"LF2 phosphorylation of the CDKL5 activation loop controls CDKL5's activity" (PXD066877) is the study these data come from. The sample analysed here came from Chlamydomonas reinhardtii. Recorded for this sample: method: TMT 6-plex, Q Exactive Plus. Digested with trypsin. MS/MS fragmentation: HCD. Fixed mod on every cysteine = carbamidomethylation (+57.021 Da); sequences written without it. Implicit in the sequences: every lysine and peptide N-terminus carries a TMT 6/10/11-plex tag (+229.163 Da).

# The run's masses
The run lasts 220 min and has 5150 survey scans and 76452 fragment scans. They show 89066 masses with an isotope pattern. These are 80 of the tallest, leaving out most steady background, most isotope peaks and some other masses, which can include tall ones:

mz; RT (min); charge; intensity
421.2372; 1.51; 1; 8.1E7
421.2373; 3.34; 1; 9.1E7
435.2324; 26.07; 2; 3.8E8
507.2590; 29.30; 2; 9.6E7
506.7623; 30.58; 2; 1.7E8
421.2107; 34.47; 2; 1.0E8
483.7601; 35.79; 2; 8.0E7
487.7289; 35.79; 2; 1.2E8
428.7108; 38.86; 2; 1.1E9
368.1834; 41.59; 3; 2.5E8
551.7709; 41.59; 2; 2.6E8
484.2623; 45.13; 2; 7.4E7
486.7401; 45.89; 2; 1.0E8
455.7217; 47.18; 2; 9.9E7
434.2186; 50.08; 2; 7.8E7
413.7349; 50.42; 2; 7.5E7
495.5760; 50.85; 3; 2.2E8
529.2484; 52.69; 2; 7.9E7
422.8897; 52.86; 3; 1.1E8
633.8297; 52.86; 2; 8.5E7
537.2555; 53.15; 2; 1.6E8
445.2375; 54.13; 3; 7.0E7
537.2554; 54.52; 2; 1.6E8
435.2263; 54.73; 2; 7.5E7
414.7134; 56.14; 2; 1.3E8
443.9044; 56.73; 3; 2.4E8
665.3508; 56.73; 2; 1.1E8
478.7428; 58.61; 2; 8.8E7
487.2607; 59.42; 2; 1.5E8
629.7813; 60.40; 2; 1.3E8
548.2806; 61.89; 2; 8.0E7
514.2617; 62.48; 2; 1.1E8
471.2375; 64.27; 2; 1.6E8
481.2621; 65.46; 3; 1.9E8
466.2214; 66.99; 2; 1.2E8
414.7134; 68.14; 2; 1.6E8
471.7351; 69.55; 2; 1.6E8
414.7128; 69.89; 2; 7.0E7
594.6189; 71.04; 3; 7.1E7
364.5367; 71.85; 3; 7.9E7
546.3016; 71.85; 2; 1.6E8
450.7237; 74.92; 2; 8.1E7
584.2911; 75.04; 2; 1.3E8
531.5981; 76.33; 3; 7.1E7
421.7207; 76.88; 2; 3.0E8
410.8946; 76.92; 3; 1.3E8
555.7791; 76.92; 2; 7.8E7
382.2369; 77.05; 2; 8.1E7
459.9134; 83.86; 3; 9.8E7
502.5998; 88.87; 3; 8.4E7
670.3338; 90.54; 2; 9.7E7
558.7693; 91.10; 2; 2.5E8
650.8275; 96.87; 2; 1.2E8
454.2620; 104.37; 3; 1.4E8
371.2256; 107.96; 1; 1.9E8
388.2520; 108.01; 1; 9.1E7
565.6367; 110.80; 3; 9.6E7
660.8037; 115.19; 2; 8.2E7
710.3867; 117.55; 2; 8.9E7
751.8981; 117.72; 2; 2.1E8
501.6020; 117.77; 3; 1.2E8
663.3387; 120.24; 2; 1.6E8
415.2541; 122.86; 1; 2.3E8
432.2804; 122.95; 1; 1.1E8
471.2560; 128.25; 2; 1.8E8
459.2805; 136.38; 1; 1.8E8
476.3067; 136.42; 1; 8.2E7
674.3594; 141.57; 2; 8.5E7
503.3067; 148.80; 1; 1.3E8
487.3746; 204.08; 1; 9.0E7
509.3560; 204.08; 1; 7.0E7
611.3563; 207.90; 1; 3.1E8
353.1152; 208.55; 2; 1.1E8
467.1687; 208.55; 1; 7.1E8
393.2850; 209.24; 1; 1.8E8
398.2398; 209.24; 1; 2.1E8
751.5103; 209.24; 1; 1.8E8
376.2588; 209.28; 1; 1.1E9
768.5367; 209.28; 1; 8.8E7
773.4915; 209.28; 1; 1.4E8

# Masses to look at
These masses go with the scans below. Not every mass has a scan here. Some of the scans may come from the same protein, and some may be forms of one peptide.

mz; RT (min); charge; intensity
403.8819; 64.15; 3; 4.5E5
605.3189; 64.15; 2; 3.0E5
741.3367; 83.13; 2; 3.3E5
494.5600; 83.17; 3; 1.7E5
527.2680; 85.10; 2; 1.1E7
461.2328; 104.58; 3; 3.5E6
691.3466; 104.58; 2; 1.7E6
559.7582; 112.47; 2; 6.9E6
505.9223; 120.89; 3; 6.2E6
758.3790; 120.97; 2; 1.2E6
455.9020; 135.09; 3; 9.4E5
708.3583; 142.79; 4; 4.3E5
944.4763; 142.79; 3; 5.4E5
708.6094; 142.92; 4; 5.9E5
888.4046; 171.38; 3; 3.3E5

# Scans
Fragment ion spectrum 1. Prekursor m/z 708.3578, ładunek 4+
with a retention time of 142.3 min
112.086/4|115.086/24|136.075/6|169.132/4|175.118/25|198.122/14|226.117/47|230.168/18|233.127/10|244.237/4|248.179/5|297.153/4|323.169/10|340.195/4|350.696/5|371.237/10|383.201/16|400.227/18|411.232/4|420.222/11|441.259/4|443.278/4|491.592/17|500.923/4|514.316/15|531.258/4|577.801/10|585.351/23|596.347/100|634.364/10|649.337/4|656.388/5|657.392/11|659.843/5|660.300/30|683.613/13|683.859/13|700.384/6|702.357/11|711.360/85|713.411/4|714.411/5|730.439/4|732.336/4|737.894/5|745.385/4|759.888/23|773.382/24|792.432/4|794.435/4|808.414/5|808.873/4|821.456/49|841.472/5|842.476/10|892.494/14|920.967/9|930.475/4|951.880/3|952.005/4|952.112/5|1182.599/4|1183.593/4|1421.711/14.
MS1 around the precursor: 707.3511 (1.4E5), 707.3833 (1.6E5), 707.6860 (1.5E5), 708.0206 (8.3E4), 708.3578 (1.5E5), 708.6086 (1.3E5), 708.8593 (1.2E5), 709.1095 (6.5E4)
Identified fragments: 175.118 is y1, 400.227 is y3, 596.347 is y5, 821.456 is y7, 411.232 is y7++, 892.494 is y8, 531.258 is b3, 660.300 is b4, 773.382 is b5, 577.801 is b8++, 808.873 is b12++, 383.201 is y3-NH3, 1421.711 is b11-H3PO4, 711.360 is b11-H3PO4++, 759.888 is b12-H3PO4++, 808.414 is b13-H3PO4++, 920.967 is b15-H3PO4++, 745.385 is a5, 683.859 is precursor-H3PO4++++, 198.122 is PQ-CO internal, 226.117 is PQ internal, 297.153 is PQA internal, 323.169 is PPQ internal, 420.222 is PPPQ internal, 112.086 is immonium R-NH3, 230.168 is tag ion
Call: DGEELPQRPST[Phospho]PPPQAPQPVPQR
Probability correct: 70%
Not ruled out: DGEELPQRPS[Phospho]TPPPQAPQPVPQR - 30%
Localization is not certain.
Source protein: Nephrocystin 3-like N-terminal domain-containing protein (CHLRE_03g159350v5, A0A2K3DW96)

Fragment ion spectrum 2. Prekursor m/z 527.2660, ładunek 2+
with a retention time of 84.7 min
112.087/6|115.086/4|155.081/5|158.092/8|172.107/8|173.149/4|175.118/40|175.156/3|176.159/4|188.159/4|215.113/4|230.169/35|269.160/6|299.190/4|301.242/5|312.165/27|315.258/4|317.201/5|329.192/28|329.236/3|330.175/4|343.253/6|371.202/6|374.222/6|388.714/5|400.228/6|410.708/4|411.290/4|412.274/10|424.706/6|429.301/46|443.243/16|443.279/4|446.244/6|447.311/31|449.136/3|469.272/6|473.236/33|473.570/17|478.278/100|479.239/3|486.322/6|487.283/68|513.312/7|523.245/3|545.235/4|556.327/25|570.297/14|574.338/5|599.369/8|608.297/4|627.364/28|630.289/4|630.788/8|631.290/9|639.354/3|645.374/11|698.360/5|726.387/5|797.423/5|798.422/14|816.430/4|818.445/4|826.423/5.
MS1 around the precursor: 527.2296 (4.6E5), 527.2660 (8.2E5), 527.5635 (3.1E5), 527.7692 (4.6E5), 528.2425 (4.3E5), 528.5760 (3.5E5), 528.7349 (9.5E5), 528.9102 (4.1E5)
Identified fragments: 175.118 is y1, 329.192 is y3, 400.228 is y4, 513.312 is y5, 317.201 is b1, 374.222 is b2, 158.092 is y1-NH3, 215.113 is y2-NH3, 312.165 is y3-NH3, 639.354 is y7-H3PO4, 443.243 is b3-H3PO4, 556.327 is b4-H3PO4, 627.364 is b5-H3PO4, 478.278 is precursor-H3PO4++, 112.087 is immonium R-NH3, 230.169 is tag ion
Call: SGS[Phospho]LAPGR
Probability correct: 90%
Not ruled out: none
Source protein: Nephrocystin 3-like N-terminal domain-containing protein (CHLRE_03g159350v5, A0A2K3DW96)

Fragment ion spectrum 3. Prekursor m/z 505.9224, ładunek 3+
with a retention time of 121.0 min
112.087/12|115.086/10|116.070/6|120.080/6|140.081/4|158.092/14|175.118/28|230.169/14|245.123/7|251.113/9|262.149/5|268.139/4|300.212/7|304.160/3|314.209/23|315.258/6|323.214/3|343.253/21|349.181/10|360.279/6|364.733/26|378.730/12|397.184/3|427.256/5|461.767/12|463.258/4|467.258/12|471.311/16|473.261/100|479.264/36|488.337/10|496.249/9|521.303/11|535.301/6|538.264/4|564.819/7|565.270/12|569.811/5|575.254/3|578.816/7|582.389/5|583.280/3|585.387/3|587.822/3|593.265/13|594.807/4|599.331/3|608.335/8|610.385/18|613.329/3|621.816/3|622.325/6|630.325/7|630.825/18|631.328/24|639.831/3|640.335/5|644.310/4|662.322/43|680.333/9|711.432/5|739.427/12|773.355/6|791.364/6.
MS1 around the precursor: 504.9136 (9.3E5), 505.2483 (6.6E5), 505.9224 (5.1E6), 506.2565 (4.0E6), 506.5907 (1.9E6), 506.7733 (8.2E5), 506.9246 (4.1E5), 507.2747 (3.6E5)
Identified fragments: 175.118 is y1, 262.149 is y2, 349.181 is y3, 496.249 is y4, 343.253 is b1, 471.311 is b2, 314.209 is b3++, 378.730 is b4++, 427.256 is b5++, 158.092 is y1-NH3, 245.123 is y2-NH3, 565.270 is y5-H3PO4, 662.322 is y6-H3PO4, 791.364 is y7-H3PO4, 538.264 is y9-H3PO4++, 610.385 is b3-NH3, 739.427 is b4-NH3, 461.767 is b6-H3PO4++, 535.301 is b7-H3PO4++, 578.816 is b8-H3PO4++, 315.258 is a1, 473.261 is precursor-H3PO4+++, 112.087 is immonium R-NH3, 120.080 is immonium F, 230.169 is tag ion
Call: LQREPS[Phospho]FSSR
Probability correct: 99%
Not ruled out: none
Source protein: Nephrocystin 3-like N-terminal domain-containing protein (CHLRE_03g159350v5, A0A2K3DW96)

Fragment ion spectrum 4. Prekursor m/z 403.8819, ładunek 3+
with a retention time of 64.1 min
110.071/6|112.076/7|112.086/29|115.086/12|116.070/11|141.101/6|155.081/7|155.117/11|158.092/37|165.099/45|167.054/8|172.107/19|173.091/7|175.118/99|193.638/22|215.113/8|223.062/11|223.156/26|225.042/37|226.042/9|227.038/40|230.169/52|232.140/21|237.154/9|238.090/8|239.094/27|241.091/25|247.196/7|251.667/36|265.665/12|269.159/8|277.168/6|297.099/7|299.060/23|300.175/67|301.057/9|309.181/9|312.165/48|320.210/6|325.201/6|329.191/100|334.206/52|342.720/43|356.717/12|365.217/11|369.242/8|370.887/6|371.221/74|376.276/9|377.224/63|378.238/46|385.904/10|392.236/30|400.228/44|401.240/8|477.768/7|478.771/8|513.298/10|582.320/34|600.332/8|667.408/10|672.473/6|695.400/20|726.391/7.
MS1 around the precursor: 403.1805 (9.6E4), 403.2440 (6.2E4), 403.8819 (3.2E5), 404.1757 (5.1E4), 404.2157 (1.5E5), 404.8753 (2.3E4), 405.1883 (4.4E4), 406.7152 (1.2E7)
Against scan 2, this peptide measures about 156.11 Da heavier. The peaks in common include scan 2's y1, y3 and y4.
Identified fragments: 175.118 is y1, 232.140 is y2, 329.191 is y3, 165.099 is y3++, 400.228 is y4, 193.638 is b1++, 237.154 is b2++, 265.665 is b3++, 158.092 is y1-NH3, 215.113 is y2-NH3, 312.165 is y3-NH3, 726.391 is y8-H3PO4, 513.298 is b3-NH3, 300.175 is b4-H3PO4++, 356.717 is b5-H3PO4++, 392.236 is b6-H3PO4++, 371.221 is precursor-H3PO4+++, 155.081 is PG internal, 112.086 is immonium R-NH3, 230.169 is tag ion
Call: RSGS[Phospho]LAPGR
Probability correct: 99%
Not ruled out: none
Source protein: Nephrocystin 3-like N-terminal domain-containing protein (CHLRE_03g159350v5, A0A2K3DW96)

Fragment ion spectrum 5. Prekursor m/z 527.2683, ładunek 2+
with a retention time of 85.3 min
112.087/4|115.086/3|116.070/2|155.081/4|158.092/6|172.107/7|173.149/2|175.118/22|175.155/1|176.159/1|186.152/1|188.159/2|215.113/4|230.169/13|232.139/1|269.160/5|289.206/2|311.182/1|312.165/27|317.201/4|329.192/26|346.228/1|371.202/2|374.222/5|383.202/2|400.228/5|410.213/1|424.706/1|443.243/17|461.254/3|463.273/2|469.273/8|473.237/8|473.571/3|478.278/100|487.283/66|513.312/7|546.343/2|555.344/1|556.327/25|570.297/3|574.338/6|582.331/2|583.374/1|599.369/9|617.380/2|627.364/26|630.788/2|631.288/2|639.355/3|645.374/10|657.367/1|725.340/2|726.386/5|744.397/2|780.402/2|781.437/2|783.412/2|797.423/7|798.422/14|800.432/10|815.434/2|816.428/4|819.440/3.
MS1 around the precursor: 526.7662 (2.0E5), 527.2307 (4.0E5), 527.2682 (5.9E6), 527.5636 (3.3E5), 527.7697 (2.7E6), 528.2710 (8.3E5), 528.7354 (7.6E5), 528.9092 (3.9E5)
The same precursor as scan 2. Recurring here: scan 2's b1, b2, y1, y3, y4 and y5.
Identified fragments: 175.118 is y1, 232.139 is y2, 329.192 is y3, 400.228 is y4, 513.312 is y5, 317.201 is b1, 374.222 is b2, 725.340 is b5, 158.092 is y1-NH3, 215.113 is y2-NH3, 311.182 is y3-H2O, 312.165 is y3-NH3, 383.202 is y4-NH3, 582.331 is y6-H3PO4, 639.355 is y7-H3PO4, 443.243 is b3-H3PO4, 556.327 is b4-H3PO4, 627.364 is b5-H3PO4, 781.437 is b7-H3PO4, 289.206 is a1, 346.228 is a2, 478.278 is precursor-H3PO4++, 155.081 is PG internal, 112.087 is immonium R-NH3, 230.169 is tag ion
Call: SGS[Phospho]LAPGR
Probability correct: 99%
Not ruled out: none
Source protein: Nephrocystin 3-like N-terminal domain-containing protein (CHLRE_03g159350v5, A0A2K3DW96)

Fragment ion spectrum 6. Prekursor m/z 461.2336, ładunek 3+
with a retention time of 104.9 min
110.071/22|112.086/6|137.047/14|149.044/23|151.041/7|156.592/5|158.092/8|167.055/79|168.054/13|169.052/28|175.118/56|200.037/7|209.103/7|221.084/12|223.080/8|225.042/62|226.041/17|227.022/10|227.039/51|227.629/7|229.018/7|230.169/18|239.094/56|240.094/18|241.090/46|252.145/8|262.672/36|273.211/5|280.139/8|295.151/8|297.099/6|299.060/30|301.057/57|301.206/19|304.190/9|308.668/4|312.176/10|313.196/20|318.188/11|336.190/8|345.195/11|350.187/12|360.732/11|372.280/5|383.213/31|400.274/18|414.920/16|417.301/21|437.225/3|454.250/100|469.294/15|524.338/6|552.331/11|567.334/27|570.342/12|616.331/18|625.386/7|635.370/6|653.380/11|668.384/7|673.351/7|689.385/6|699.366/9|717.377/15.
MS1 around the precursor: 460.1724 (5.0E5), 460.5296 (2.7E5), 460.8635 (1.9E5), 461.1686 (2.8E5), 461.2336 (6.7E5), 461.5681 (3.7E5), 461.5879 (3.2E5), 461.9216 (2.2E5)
Identified fragments: 175.118 is y1, 312.176 is y2, 156.592 is y2++, 383.213 is y3, 454.250 is y4, 227.629 is y4++, 567.334 is y5, 668.384 is y6, 301.206 is b1, 400.274 is b2, 158.092 is y1-NH3, 295.151 is y2-NH3, 437.225 is y4-NH3, 469.294 is b3-H3PO4, 616.331 is b4-H3PO4, 717.377 is b5-H3PO4, 273.211 is a1, 372.280 is a2, 280.139 is AAH internal, 110.071 is immonium H, 112.086 is immonium R-NH3, 230.169 is tag ion
Call: AVS[Phospho]M[Oxidation]TLAAHR
Probability correct: 99%
Not ruled out: none
Source protein: Nephrocystin 3-like N-terminal domain-containing protein (CHLRE_03g159350v5, A0A2K3DW96)

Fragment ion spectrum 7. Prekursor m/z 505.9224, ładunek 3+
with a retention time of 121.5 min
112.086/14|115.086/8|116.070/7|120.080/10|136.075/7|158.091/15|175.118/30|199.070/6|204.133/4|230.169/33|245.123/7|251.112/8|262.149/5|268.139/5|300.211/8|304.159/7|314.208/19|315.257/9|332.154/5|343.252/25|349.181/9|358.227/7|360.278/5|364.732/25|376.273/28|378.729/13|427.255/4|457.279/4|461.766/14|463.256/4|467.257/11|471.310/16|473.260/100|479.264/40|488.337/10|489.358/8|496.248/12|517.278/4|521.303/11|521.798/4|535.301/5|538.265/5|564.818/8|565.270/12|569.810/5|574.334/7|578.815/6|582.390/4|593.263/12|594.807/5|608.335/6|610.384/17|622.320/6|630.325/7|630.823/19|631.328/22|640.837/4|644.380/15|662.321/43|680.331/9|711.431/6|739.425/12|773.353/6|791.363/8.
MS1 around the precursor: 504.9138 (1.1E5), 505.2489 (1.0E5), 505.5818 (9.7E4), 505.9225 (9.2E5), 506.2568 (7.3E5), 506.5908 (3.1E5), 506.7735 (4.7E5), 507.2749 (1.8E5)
The same precursor as scan 3. Recurring here: that scan's b2, b3++, b4++, b5++, y1, y2, y3 and y4.
Identified fragments: 175.118 is y1, 262.149 is y2, 349.181 is y3, 496.248 is y4, 343.252 is b1, 471.310 is b2, 314.208 is b3++, 378.729 is b4++, 427.255 is b5++, 158.091 is y1-NH3, 245.123 is y2-NH3, 332.154 is y3-NH3, 565.270 is y5-H3PO4, 662.321 is y6-H3PO4, 791.363 is y7-H3PO4, 538.265 is y9-H3PO4++, 610.384 is b3-NH3, 739.425 is b4-NH3, 461.766 is b6-H3PO4++, 535.301 is b7-H3PO4++, 578.815 is b8-H3PO4++, 315.257 is a1, 473.260 is precursor-H3PO4+++, 112.086 is immonium R-NH3, 120.080 is immonium F, 230.169 is tag ion
Call: LQREPS[Phospho]FSSR
Probability correct: 99%
Not ruled out: none
Source protein: Nephrocystin 3-like N-terminal domain-containing protein (CHLRE_03g159350v5, A0A2K3DW96)

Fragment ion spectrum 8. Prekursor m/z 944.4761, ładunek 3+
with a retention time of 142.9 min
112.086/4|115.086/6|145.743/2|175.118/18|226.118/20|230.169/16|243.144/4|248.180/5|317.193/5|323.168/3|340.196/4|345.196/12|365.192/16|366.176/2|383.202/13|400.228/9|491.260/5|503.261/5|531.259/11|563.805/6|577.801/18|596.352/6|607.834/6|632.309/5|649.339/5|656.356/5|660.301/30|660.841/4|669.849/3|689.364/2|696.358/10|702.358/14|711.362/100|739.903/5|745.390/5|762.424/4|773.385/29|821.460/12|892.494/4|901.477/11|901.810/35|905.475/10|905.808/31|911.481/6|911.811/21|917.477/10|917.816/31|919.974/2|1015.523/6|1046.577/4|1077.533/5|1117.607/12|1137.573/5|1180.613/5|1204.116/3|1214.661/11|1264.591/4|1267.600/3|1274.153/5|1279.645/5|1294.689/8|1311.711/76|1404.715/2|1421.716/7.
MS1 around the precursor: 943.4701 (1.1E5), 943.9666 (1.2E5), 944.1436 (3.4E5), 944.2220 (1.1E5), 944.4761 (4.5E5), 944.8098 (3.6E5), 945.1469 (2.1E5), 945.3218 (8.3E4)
Identified fragments: 175.118 is y1, 400.228 is y3, 596.352 is y5, 821.460 is y7, 892.494 is y8, 1117.607 is y10, 1214.661 is y11, 607.834 is y11++, 1311.711 is y12, 656.356 is y12++, 345.196 is b1, 531.259 is b3, 660.301 is b4, 773.385 is b5, 577.801 is b8++, 669.849 is b10++, 383.202 is y3-NH3, 1294.689 is y12-NH3, 1077.533 is y19-NH3++, 1137.573 is b8-NH3, 660.841 is b10-H2O++, 1421.716 is b11-H3PO4, 711.362 is b11-H3PO4++, 503.261 is a3, 632.309 is a4, 745.390 is a5, 911.481 is precursor-H3PO4+++, 226.118 is PQ internal, 323.168 is PPQ internal, 491.260 is PPPQA internal, 112.086 is immonium R-NH3, 230.169 is tag ion, 911.811 is precursor-H3PO4+++ M+1
Call: DGEELPQRPST[Phospho]PPPQAPQPVPQR as its M+1 isotope
Probability correct: 85%
Not ruled out: DGEELPQRPS[Phospho]TPPPQAPQPVPQR as its M+1 isotope - 15%
Localization is not certain.
Source protein: Nephrocystin 3-like N-terminal domain-containing protein (CHLRE_03g159350v5, A0A2K3DW96)

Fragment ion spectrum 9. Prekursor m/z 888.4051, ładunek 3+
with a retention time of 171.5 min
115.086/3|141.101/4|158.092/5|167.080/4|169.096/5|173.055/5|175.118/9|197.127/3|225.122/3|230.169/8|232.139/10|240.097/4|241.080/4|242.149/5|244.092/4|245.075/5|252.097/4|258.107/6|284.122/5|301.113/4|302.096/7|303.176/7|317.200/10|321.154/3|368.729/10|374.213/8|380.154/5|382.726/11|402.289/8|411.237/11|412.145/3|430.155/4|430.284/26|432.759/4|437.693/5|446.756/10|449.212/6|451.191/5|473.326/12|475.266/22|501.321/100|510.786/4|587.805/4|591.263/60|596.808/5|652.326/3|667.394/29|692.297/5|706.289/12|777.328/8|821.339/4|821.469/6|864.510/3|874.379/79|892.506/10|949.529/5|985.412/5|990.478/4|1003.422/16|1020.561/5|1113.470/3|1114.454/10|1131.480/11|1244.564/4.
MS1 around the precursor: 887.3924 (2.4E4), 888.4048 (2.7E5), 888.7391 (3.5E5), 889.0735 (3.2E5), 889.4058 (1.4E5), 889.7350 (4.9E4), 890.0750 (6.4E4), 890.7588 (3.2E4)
Identified fragments: 175.118 is y1, 232.139 is y2, 303.176 is y3, 374.213 is y4, 591.263 is y6, 706.289 is y7, 777.328 is y8, 874.379 is y9, 437.693 is y9++, 1003.422 is y10, 1131.480 is y11, 1244.564 is y12, 317.200 is b1, 430.284 is b2, 501.321 is b3, 990.478 is b8, 158.092 is y1-NH3, 985.412 is y10-H2O, 1113.470 is y11-H2O, 1114.454 is y11-NH3, 667.394 is b5-H3PO4, 821.469 is b7-H3PO4, 892.506 is b8-H3PO4, 949.529 is b9-H3PO4, 1020.561 is b10-H3PO4, 402.289 is a2, 473.326 is a3, 141.101 is AP-CO internal, 169.096 is AP internal, 173.055 is GD internal, 240.097 is QE-H2O internal, 242.149 is LQ internal, 244.092 is AGD internal, 245.075 is DE internal, 258.107 is QE internal, 284.122 is PAD internal, 301.113 is GAGD internal, 302.096 is GDE internal, 230.169 is tag ion
Call: SLAPS[Phospho]PGAGAGDELQEPADGCAAGR
Probability correct: 99%
Not ruled out: none
Source protein: Nephrocystin 3-like N-terminal domain-containing protein (CHLRE_03g159350v5, A0A2K3DW96)

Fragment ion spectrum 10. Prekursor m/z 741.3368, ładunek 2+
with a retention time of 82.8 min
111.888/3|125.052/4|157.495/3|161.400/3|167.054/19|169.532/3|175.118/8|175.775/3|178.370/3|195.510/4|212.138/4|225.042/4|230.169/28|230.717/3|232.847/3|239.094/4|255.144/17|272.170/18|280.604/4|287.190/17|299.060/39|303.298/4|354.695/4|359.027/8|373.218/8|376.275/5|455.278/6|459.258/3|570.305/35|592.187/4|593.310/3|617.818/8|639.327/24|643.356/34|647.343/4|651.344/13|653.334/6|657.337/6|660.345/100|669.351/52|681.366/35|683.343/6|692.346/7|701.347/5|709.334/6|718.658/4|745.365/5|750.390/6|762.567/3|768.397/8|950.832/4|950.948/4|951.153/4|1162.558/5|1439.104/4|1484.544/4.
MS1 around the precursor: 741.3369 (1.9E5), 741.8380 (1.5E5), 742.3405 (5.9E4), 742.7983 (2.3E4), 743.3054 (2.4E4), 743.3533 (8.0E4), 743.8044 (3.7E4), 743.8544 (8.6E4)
Identified fragments: 175.118 is y1, 272.170 is y2, 373.218 is y3, 745.365 is y6, 287.190 is b1, 455.278 is b3, 570.305 is b4, 255.144 is y2-NH3, 681.366 is y6-CH4SO, 639.327 is b5-H3PO4, 692.346 is precursor-H3PO4++, 709.334 is precursor-CH4SO++, 230.169 is tag ion
Call: GPADS[Phospho]PM[Oxidation]QTPR
Probability correct: 98%
Not ruled out: none
Source protein: Nephrocystin 3-like N-terminal domain-containing protein (CHLRE_03g159350v5, A0A2K3DW96)

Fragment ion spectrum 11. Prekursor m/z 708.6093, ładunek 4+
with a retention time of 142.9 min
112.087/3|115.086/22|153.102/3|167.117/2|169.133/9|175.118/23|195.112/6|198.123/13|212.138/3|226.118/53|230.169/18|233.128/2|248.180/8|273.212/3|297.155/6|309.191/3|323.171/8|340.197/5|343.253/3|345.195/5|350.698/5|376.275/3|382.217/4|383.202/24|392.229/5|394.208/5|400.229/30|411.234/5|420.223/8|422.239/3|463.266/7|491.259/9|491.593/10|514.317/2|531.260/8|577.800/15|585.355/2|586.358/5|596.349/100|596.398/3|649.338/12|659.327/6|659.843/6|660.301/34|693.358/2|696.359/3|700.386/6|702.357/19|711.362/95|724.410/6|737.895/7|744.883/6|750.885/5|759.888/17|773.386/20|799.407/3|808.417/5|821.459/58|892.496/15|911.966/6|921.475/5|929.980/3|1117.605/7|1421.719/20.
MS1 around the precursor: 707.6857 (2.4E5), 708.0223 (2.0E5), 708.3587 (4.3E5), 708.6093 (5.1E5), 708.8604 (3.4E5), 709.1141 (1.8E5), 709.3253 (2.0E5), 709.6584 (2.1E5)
Identified fragments: 175.118 is y1, 400.229 is y3, 596.349 is y5, 724.410 is y6, 821.459 is y7, 411.234 is y7++, 892.496 is y8, 1117.605 is y10, 345.195 is b1, 531.260 is b3, 660.301 is b4, 773.386 is b5, 577.800 is b8++, 382.217 is y3-H2O, 383.202 is y3-NH3, 1421.719 is b11-H3PO4, 711.362 is b11-H3PO4++, 759.888 is b12-H3PO4++, 808.417 is b13-H3PO4++, 167.117 is PP-CO internal, 195.112 is PP internal, 198.123 is PQ-CO internal, 226.118 is PQ internal, 297.155 is PQA internal, 323.171 is PPQ internal, 394.208 is PPQA internal, 420.223 is PPPQ internal, 422.239 is PQPV internal, 491.259 is PPPQA internal, 112.087 is immonium R-NH3, 230.169 is tag ion
Call: DGEELPQRPST[Phospho]PPPQAPQPVPQR as its M+1 isotope
Probability correct: 75%
Not ruled out: DGEELPQRPS[Phospho]TPPPQAPQPVPQR as its M+1 isotope - 25%
Localization is not certain.
Source protein: Nephrocystin 3-like N-terminal domain-containing protein (CHLRE_03g159350v5, A0A2K3DW96)

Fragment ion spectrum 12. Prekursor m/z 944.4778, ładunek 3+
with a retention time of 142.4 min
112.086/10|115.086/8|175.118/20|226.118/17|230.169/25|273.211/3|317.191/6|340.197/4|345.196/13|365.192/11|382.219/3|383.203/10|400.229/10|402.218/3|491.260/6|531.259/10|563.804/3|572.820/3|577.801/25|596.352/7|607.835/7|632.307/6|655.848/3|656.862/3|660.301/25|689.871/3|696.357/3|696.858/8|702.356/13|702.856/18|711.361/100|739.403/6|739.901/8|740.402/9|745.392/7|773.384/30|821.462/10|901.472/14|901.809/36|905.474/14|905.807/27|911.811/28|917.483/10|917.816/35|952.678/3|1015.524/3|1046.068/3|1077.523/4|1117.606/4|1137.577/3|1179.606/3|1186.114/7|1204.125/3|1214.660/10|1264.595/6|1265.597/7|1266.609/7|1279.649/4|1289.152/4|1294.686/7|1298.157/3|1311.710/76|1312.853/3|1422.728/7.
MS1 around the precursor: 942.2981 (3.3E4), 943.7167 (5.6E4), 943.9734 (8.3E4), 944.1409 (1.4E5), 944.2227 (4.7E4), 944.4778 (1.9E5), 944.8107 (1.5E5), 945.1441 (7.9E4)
Identified fragments: 175.118 is y1, 400.229 is y3, 596.352 is y5, 821.462 is y7, 1117.606 is y10, 1214.660 is y11, 607.835 is y11++, 1311.710 is y12, 345.196 is b1, 402.218 is b2, 531.259 is b3, 660.301 is b4, 773.384 is b5, 577.801 is b8++, 382.219 is y3-H2O, 383.203 is y3-NH3, 1294.686 is y12-NH3, 1137.577 is b8-NH3, 711.361 is b11-H3PO4++, 1279.649 is b22-H3PO4++, 632.307 is a4, 745.392 is a5, 226.118 is PQ internal, 491.260 is PPPQA internal, 112.086 is immonium R-NH3, 230.169 is tag ion
Call: DGEELPQRPST[Phospho]PPPQAPQPVPQR as its M+1 isotope
Probability correct: 85%
Not ruled out: DGEELPQRPS[Phospho]TPPPQAPQPVPQR as its M+1 isotope - 15%
Localization is not certain.
Source protein: Nephrocystin 3-like N-terminal domain-containing protein (CHLRE_03g159350v5, A0A2K3DW96)

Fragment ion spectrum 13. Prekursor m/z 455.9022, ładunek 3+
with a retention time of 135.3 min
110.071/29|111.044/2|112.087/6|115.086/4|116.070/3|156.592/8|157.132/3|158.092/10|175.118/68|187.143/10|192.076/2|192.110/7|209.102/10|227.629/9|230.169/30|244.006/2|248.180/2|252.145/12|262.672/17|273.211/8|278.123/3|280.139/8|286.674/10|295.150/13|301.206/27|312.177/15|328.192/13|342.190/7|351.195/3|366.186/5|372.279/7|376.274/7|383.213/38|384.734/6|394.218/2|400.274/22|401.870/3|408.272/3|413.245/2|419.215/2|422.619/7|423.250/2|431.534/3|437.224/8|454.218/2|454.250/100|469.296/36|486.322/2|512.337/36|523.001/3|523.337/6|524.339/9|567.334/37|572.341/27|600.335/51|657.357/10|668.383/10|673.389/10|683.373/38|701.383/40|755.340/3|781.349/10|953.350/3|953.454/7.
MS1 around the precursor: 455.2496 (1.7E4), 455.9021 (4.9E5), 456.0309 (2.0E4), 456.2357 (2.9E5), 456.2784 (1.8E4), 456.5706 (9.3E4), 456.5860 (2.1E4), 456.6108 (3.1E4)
Against scan 6, this peptide measures about 15.99 Da lighter. Recurring here: that scan's y1, y2, y2++, y3, y4, y4++, y5 and y6.
Identified fragments: 175.118 is y1, 312.177 is y2, 156.592 is y2++, 383.213 is y3, 192.110 is y3++, 454.250 is y4, 227.629 is y4++, 567.334 is y5, 668.383 is y6, 301.206 is b1, 400.274 is b2, 158.092 is y1-NH3, 295.150 is y2-NH3, 366.186 is y3-NH3, 437.224 is y4-NH3, 469.296 is b3-H3PO4, 600.335 is b4-H3PO4, 701.383 is b5-H3PO4, 781.349 is b5-H2O, 273.211 is a1, 372.279 is a2, 209.102 is AH internal, 280.139 is AAH internal, 110.071 is immonium H, 112.087 is immonium R-NH3, 230.169 is tag ion
Call: AVS[Phospho]MTLAAHR
Probability correct: 99%
Not ruled out: none
Source protein: Nephrocystin 3-like N-terminal domain-containing protein (CHLRE_03g159350v5, A0A2K3DW96)

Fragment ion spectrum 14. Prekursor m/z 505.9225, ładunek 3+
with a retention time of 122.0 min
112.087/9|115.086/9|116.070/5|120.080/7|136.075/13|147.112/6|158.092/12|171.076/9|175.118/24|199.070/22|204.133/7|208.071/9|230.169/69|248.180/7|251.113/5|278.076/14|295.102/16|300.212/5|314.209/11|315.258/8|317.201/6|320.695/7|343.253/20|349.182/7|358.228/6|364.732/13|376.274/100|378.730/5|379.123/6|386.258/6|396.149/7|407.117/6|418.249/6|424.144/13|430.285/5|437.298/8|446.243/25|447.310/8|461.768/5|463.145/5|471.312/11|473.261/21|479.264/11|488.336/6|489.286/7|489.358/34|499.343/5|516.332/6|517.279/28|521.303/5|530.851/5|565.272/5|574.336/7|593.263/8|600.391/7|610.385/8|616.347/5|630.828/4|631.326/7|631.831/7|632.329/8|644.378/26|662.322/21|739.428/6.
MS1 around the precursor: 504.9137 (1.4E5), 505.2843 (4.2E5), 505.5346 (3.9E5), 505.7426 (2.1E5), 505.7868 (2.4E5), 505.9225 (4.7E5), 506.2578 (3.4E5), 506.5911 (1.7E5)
Same precursor as scan 3. The peaks in common include scan 3's b1, b2, b3++, b4++, y1 and y3.
Identified fragments: 175.118 is y1, 349.182 is y3, 343.253 is b1, 471.312 is b2, 314.209 is b3++, 378.730 is b4++, 158.092 is y1-NH3, 565.272 is y5-H3PO4, 662.322 is y6-H3PO4, 610.385 is b3-NH3, 739.428 is b4-NH3, 418.249 is b5-H2O++, 461.768 is b6-H3PO4++, 315.258 is a1, 473.261 is precursor-H3PO4+++, 112.087 is immonium R-NH3, 120.080 is immonium F, 230.169 is tag ion
Call: LQREPS[Phospho]FSSR
Probability correct: 95%
Not ruled out: none
Source protein: Nephrocystin 3-like N-terminal domain-containing protein (CHLRE_03g159350v5, A0A2K3DW96)

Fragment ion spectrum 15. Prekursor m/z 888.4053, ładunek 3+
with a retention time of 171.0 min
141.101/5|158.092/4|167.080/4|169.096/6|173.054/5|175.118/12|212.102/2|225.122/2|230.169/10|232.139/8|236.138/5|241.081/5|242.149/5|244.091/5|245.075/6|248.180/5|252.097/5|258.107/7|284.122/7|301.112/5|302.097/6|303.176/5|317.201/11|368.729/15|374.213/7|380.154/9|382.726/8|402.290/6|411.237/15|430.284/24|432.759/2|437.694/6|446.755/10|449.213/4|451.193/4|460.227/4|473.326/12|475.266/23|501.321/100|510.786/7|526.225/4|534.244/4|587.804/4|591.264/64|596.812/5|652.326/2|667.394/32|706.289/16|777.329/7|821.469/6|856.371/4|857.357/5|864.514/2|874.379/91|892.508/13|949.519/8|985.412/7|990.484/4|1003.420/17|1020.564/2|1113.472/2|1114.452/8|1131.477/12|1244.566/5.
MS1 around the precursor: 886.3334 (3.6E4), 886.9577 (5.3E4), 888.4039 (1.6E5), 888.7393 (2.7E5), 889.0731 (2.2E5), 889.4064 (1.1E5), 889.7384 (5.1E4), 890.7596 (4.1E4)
Same precursor as scan 9. The peaks in common include that scan's y6, y7, y8, y9, y9++, y10, y11 and y12.
Identified fragments: 175.118 is y1, 232.139 is y2, 303.176 is y3, 374.213 is y4, 534.244 is y5, 591.264 is y6, 706.289 is y7, 777.329 is y8, 874.379 is y9, 437.694 is y9++, 1003.420 is y10, 1131.477 is y11, 1244.566 is y12, 317.201 is b1, 430.284 is b2, 501.321 is b3, 990.484 is b8, 158.092 is y1-NH3, 856.371 is y9-H2O, 857.357 is y9-NH3, 985.412 is y10-H2O, 1113.472 is y11-H2O, 1114.452 is y11-NH3, 667.394 is b5-H3PO4, 821.469 is b7-H3PO4, 892.508 is b8-H3PO4, 949.519 is b9-H3PO4, 1020.564 is b10-H3PO4, 402.290 is a2, 473.326 is a3, 141.101 is AP-CO internal, 169.096 is AP internal, 173.054 is GD internal, 242.149 is LQ internal, 244.091 is AGD internal, 245.075 is DE internal, 258.107 is QE internal, 284.122 is PAD internal, 301.112 is GAGD internal, 302.097 is GDE internal, 230.169 is tag ion
Call: SLAPS[Phospho]PGAGAGDELQEPADGCAAGR
Probability correct: 99%
Not ruled out: none
Source protein: Nephrocystin 3-like N-terminal domain-containing protein (CHLRE_03g159350v5, A0A2K3DW96)

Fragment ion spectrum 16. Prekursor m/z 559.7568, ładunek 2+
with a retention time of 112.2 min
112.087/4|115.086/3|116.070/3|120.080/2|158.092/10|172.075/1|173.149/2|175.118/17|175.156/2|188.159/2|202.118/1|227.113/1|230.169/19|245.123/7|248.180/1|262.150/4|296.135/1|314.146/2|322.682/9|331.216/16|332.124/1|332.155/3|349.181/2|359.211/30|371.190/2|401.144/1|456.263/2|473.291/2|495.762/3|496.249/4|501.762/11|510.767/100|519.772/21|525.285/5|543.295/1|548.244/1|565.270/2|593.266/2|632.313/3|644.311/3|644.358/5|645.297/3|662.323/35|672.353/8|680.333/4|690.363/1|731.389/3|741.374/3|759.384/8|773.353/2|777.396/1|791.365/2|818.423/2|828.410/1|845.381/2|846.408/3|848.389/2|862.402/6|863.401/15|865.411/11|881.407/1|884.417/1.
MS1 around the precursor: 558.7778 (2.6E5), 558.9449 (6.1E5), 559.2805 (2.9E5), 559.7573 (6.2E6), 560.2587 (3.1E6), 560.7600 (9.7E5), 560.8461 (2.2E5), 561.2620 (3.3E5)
Compared with scan 3, the neutral mass is about 397.25 Da lighter. Shared peaks include that scan's y1, y2, y3 and y4.
Identified fragments: 175.118 is y1, 262.150 is y2, 349.181 is y3, 496.249 is y4, 332.124 is y5++, 359.211 is b1, 456.263 is b2, 158.092 is y1-NH3, 245.123 is y2-NH3, 332.155 is y3-NH3, 565.270 is y5-H3PO4, 662.323 is y6-H3PO4, 525.285 is b3-H3PO4, 672.353 is b4-H3PO4, 759.384 is b5-H3PO4, 846.408 is b6-H3PO4, 331.216 is a1, 510.767 is precursor-H3PO4++, 112.087 is immonium R-NH3, 120.080 is immonium F, 230.169 is tag ion
Call: EPS[Phospho]FSSR
Probability correct: 98%
Not ruled out: none
Source protein: Nephrocystin 3-like N-terminal domain-containing protein (CHLRE_03g159350v5, A0A2K3DW96)

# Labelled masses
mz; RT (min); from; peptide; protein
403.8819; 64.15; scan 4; RSGS[Phospho]LAPGR; Nephrocystin 3-like N-terminal domain-containing protein (A0A2K3DW96)
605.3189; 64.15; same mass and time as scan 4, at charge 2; RSGS[Phospho]LAPGR; Nephrocystin 3-like N-terminal domain-containing protein (A0A2K3DW96)
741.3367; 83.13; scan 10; GPADS[Phospho]PM[Oxidation]QTPR; Nephrocystin 3-like N-terminal domain-containing protein (A0A2K3DW96)
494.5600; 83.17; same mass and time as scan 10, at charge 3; GPADS[Phospho]PM[Oxidation]QTPR; Nephrocystin 3-like N-terminal domain-containing protein (A0A2K3DW96)
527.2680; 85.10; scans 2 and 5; SGS[Phospho]LAPGR; Nephrocystin 3-like N-terminal domain-containing protein (A0A2K3DW96)
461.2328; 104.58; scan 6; AVS[Phospho]M[Oxidation]TLAAHR; Nephrocystin 3-like N-terminal domain-containing protein (A0A2K3DW96)
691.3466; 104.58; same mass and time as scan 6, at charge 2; AVS[Phospho]M[Oxidation]TLAAHR; Nephrocystin 3-like N-terminal domain-containing protein (A0A2K3DW96)
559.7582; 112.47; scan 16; EPS[Phospho]FSSR; Nephrocystin 3-like N-terminal domain-containing protein (A0A2K3DW96)
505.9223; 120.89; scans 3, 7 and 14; LQREPS[Phospho]FSSR; Nephrocystin 3-like N-terminal domain-containing protein (A0A2K3DW96)
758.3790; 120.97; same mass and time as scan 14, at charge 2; LQREPS[Phospho]FSSR; Nephrocystin 3-like N-terminal domain-containing protein (A0A2K3DW96)
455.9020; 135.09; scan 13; AVS[Phospho]MTLAAHR; Nephrocystin 3-like N-terminal domain-containing protein (A0A2K3DW96)
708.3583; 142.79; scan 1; DGEELPQRPST[Phospho]PPPQAPQPVPQR (site uncertain); Nephrocystin 3-like N-terminal domain-containing protein (A0A2K3DW96)
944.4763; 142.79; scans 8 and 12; DGEELPQRPST[Phospho]PPPQAPQPVPQR as its M+1 isotope (site uncertain); Nephrocystin 3-like N-terminal domain-containing protein (A0A2K3DW96)
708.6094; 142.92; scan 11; DGEELPQRPST[Phospho]PPPQAPQPVPQR as its M+1 isotope (site uncertain); Nephrocystin 3-like N-terminal domain-containing protein (A0A2K3DW96)
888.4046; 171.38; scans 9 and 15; SLAPS[Phospho]PGAGAGDELQEPADGCAAGR; Nephrocystin 3-like N-terminal domain-containing protein (A0A2K3DW96)

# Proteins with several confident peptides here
- Scans 1, 2, 3, 4, 5, 6, 7, 8, 9, 10, 11, 12, 13, 14, 15 and 16: 8 peptides of Nephrocystin 3-like N-terminal domain-containing protein (CHLRE_03g159350v5, A0A2K3DW96). These scans cover residues 224-233, 394-427, 915-937, 1122-1132 and 1159-1168 of its 3103 residues.